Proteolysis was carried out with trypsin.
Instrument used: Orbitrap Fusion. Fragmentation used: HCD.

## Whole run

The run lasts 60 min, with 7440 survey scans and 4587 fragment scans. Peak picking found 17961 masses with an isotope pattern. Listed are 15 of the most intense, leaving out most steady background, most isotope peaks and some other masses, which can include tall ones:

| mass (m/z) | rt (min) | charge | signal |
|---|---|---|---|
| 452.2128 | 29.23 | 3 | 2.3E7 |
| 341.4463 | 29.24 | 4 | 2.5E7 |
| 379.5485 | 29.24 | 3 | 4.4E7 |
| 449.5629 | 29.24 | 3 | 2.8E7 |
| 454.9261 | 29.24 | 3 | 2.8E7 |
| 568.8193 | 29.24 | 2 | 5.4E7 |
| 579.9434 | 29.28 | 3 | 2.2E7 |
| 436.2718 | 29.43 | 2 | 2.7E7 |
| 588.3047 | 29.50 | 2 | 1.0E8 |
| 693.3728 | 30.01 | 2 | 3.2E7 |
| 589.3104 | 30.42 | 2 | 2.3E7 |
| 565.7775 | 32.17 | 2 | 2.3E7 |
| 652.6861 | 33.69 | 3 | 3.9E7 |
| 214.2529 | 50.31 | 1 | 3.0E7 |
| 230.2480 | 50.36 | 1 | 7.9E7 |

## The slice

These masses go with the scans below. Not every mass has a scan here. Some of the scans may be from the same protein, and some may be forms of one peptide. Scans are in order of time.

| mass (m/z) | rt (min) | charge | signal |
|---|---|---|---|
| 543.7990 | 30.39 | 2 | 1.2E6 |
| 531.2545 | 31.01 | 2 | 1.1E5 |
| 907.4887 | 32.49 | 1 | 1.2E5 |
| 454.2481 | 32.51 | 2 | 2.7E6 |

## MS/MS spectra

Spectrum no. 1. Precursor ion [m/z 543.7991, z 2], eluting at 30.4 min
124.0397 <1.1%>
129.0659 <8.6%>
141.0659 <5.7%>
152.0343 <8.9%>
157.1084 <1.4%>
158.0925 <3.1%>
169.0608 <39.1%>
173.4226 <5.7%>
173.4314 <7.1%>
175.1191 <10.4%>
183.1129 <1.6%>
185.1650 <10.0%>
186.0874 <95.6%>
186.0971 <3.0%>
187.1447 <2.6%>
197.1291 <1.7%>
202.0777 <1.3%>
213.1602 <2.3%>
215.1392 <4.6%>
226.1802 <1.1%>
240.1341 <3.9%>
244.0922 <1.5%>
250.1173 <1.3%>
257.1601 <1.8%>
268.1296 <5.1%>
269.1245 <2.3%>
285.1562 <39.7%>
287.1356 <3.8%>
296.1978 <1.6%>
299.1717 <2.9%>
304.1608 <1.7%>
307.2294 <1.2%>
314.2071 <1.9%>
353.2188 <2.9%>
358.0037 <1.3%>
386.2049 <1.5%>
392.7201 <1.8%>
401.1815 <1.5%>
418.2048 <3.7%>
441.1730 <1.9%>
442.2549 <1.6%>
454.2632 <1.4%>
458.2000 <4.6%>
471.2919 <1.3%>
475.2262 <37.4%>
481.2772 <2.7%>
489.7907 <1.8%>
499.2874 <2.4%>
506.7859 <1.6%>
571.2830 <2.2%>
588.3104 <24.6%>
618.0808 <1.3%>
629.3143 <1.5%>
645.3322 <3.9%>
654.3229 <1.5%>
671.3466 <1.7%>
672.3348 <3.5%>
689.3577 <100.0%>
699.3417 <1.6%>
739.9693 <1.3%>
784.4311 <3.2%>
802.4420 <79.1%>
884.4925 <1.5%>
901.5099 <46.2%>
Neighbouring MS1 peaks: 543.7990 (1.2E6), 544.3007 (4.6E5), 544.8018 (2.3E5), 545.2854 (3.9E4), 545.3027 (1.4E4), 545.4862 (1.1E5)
What each peak is:
689.3577,y6+
186.0874,b3+
802.4420,y7+
901.5099,y8+
285.1562,b4+
175.1191,y1+
185.1650,int VI-CO
129.0659,b2+
672.3348,y6-NH3+
784.4311,y7-H2O+
158.0925,a3+
213.1602,int VI
257.1601,a4+
392.7201,y7-H2O++
671.3466,y6-H2O+
442.2549,y8-H2O++
884.4925,y8-NH3+
386.2049,int IGSQ
157.1084,y1-H2O+
Peptide call: AGGVIGSQELR, 98%

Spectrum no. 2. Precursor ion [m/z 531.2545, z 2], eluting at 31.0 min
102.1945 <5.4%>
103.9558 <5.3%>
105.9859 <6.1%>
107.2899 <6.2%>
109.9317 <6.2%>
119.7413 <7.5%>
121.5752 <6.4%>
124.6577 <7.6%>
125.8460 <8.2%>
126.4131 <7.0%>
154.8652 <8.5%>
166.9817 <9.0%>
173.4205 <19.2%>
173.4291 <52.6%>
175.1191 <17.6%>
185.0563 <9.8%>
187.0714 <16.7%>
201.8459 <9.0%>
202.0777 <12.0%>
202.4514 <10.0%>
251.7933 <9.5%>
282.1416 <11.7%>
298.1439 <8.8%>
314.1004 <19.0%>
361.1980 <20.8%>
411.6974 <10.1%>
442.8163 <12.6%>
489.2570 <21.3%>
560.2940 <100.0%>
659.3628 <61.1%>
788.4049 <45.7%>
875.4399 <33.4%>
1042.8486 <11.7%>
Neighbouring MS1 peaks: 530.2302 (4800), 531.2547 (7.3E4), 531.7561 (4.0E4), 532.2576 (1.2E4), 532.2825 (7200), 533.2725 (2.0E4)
What each peak is:
560.2940,y4+
788.4049,y6+
875.4399,y7+
361.1980,y2+
175.1191,y1+
187.0714,b2+
Peptide call: EGSLDQAWR, 95%

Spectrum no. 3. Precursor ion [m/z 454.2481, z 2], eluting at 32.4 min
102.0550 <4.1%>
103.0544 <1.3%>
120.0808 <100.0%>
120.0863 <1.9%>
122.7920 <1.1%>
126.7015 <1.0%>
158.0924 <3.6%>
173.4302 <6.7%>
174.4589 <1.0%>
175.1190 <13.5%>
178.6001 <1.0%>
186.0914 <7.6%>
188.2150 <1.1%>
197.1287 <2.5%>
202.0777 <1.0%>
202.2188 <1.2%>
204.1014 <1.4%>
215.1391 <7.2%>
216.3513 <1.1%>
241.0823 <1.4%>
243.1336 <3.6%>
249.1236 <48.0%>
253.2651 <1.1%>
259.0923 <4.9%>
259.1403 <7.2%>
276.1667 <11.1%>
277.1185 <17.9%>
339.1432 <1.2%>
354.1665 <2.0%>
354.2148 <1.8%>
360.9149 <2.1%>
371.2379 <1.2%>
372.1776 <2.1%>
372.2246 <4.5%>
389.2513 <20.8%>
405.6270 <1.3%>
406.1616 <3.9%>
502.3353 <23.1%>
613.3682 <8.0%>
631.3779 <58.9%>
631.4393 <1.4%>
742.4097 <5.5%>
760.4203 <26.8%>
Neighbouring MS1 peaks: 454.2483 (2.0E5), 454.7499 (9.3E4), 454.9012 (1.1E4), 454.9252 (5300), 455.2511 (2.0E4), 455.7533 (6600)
What each peak is:
120.0808,F immonium
631.3779,y5+
249.1236,a2+
760.4203,y6+
502.3353,y4+
389.2513,y3+
277.1185,b2+
175.1190,y1+
276.1667,y2+
613.3682,y5-H2O+
259.1403,y2-NH3+
215.1391,int LT
742.4097,y6-H2O+
259.0923,int EE
372.2246,y3-NH3+
102.0550,E immonium
406.1616,b3+
243.1336,int EI
158.0924,y1-NH3+
197.1287,int LT-H2O
372.1776,int EEI
354.1665,int EEI-H2O
241.0823,int EE-H2O
371.2379,y3-H2O+
Peptide call: FEEILTR, 99%
Protein: creatine kinase (ckm2, B5DGP0, Salmo salar)

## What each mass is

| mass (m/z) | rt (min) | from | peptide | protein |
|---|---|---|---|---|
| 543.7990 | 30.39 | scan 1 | AGGVIGSQELR | - |
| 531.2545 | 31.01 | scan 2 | EGSLDQAWR | - |
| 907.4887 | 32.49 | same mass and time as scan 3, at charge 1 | FEEILTR | ckm2 |
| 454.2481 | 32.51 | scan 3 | FEEILTR | ckm2 |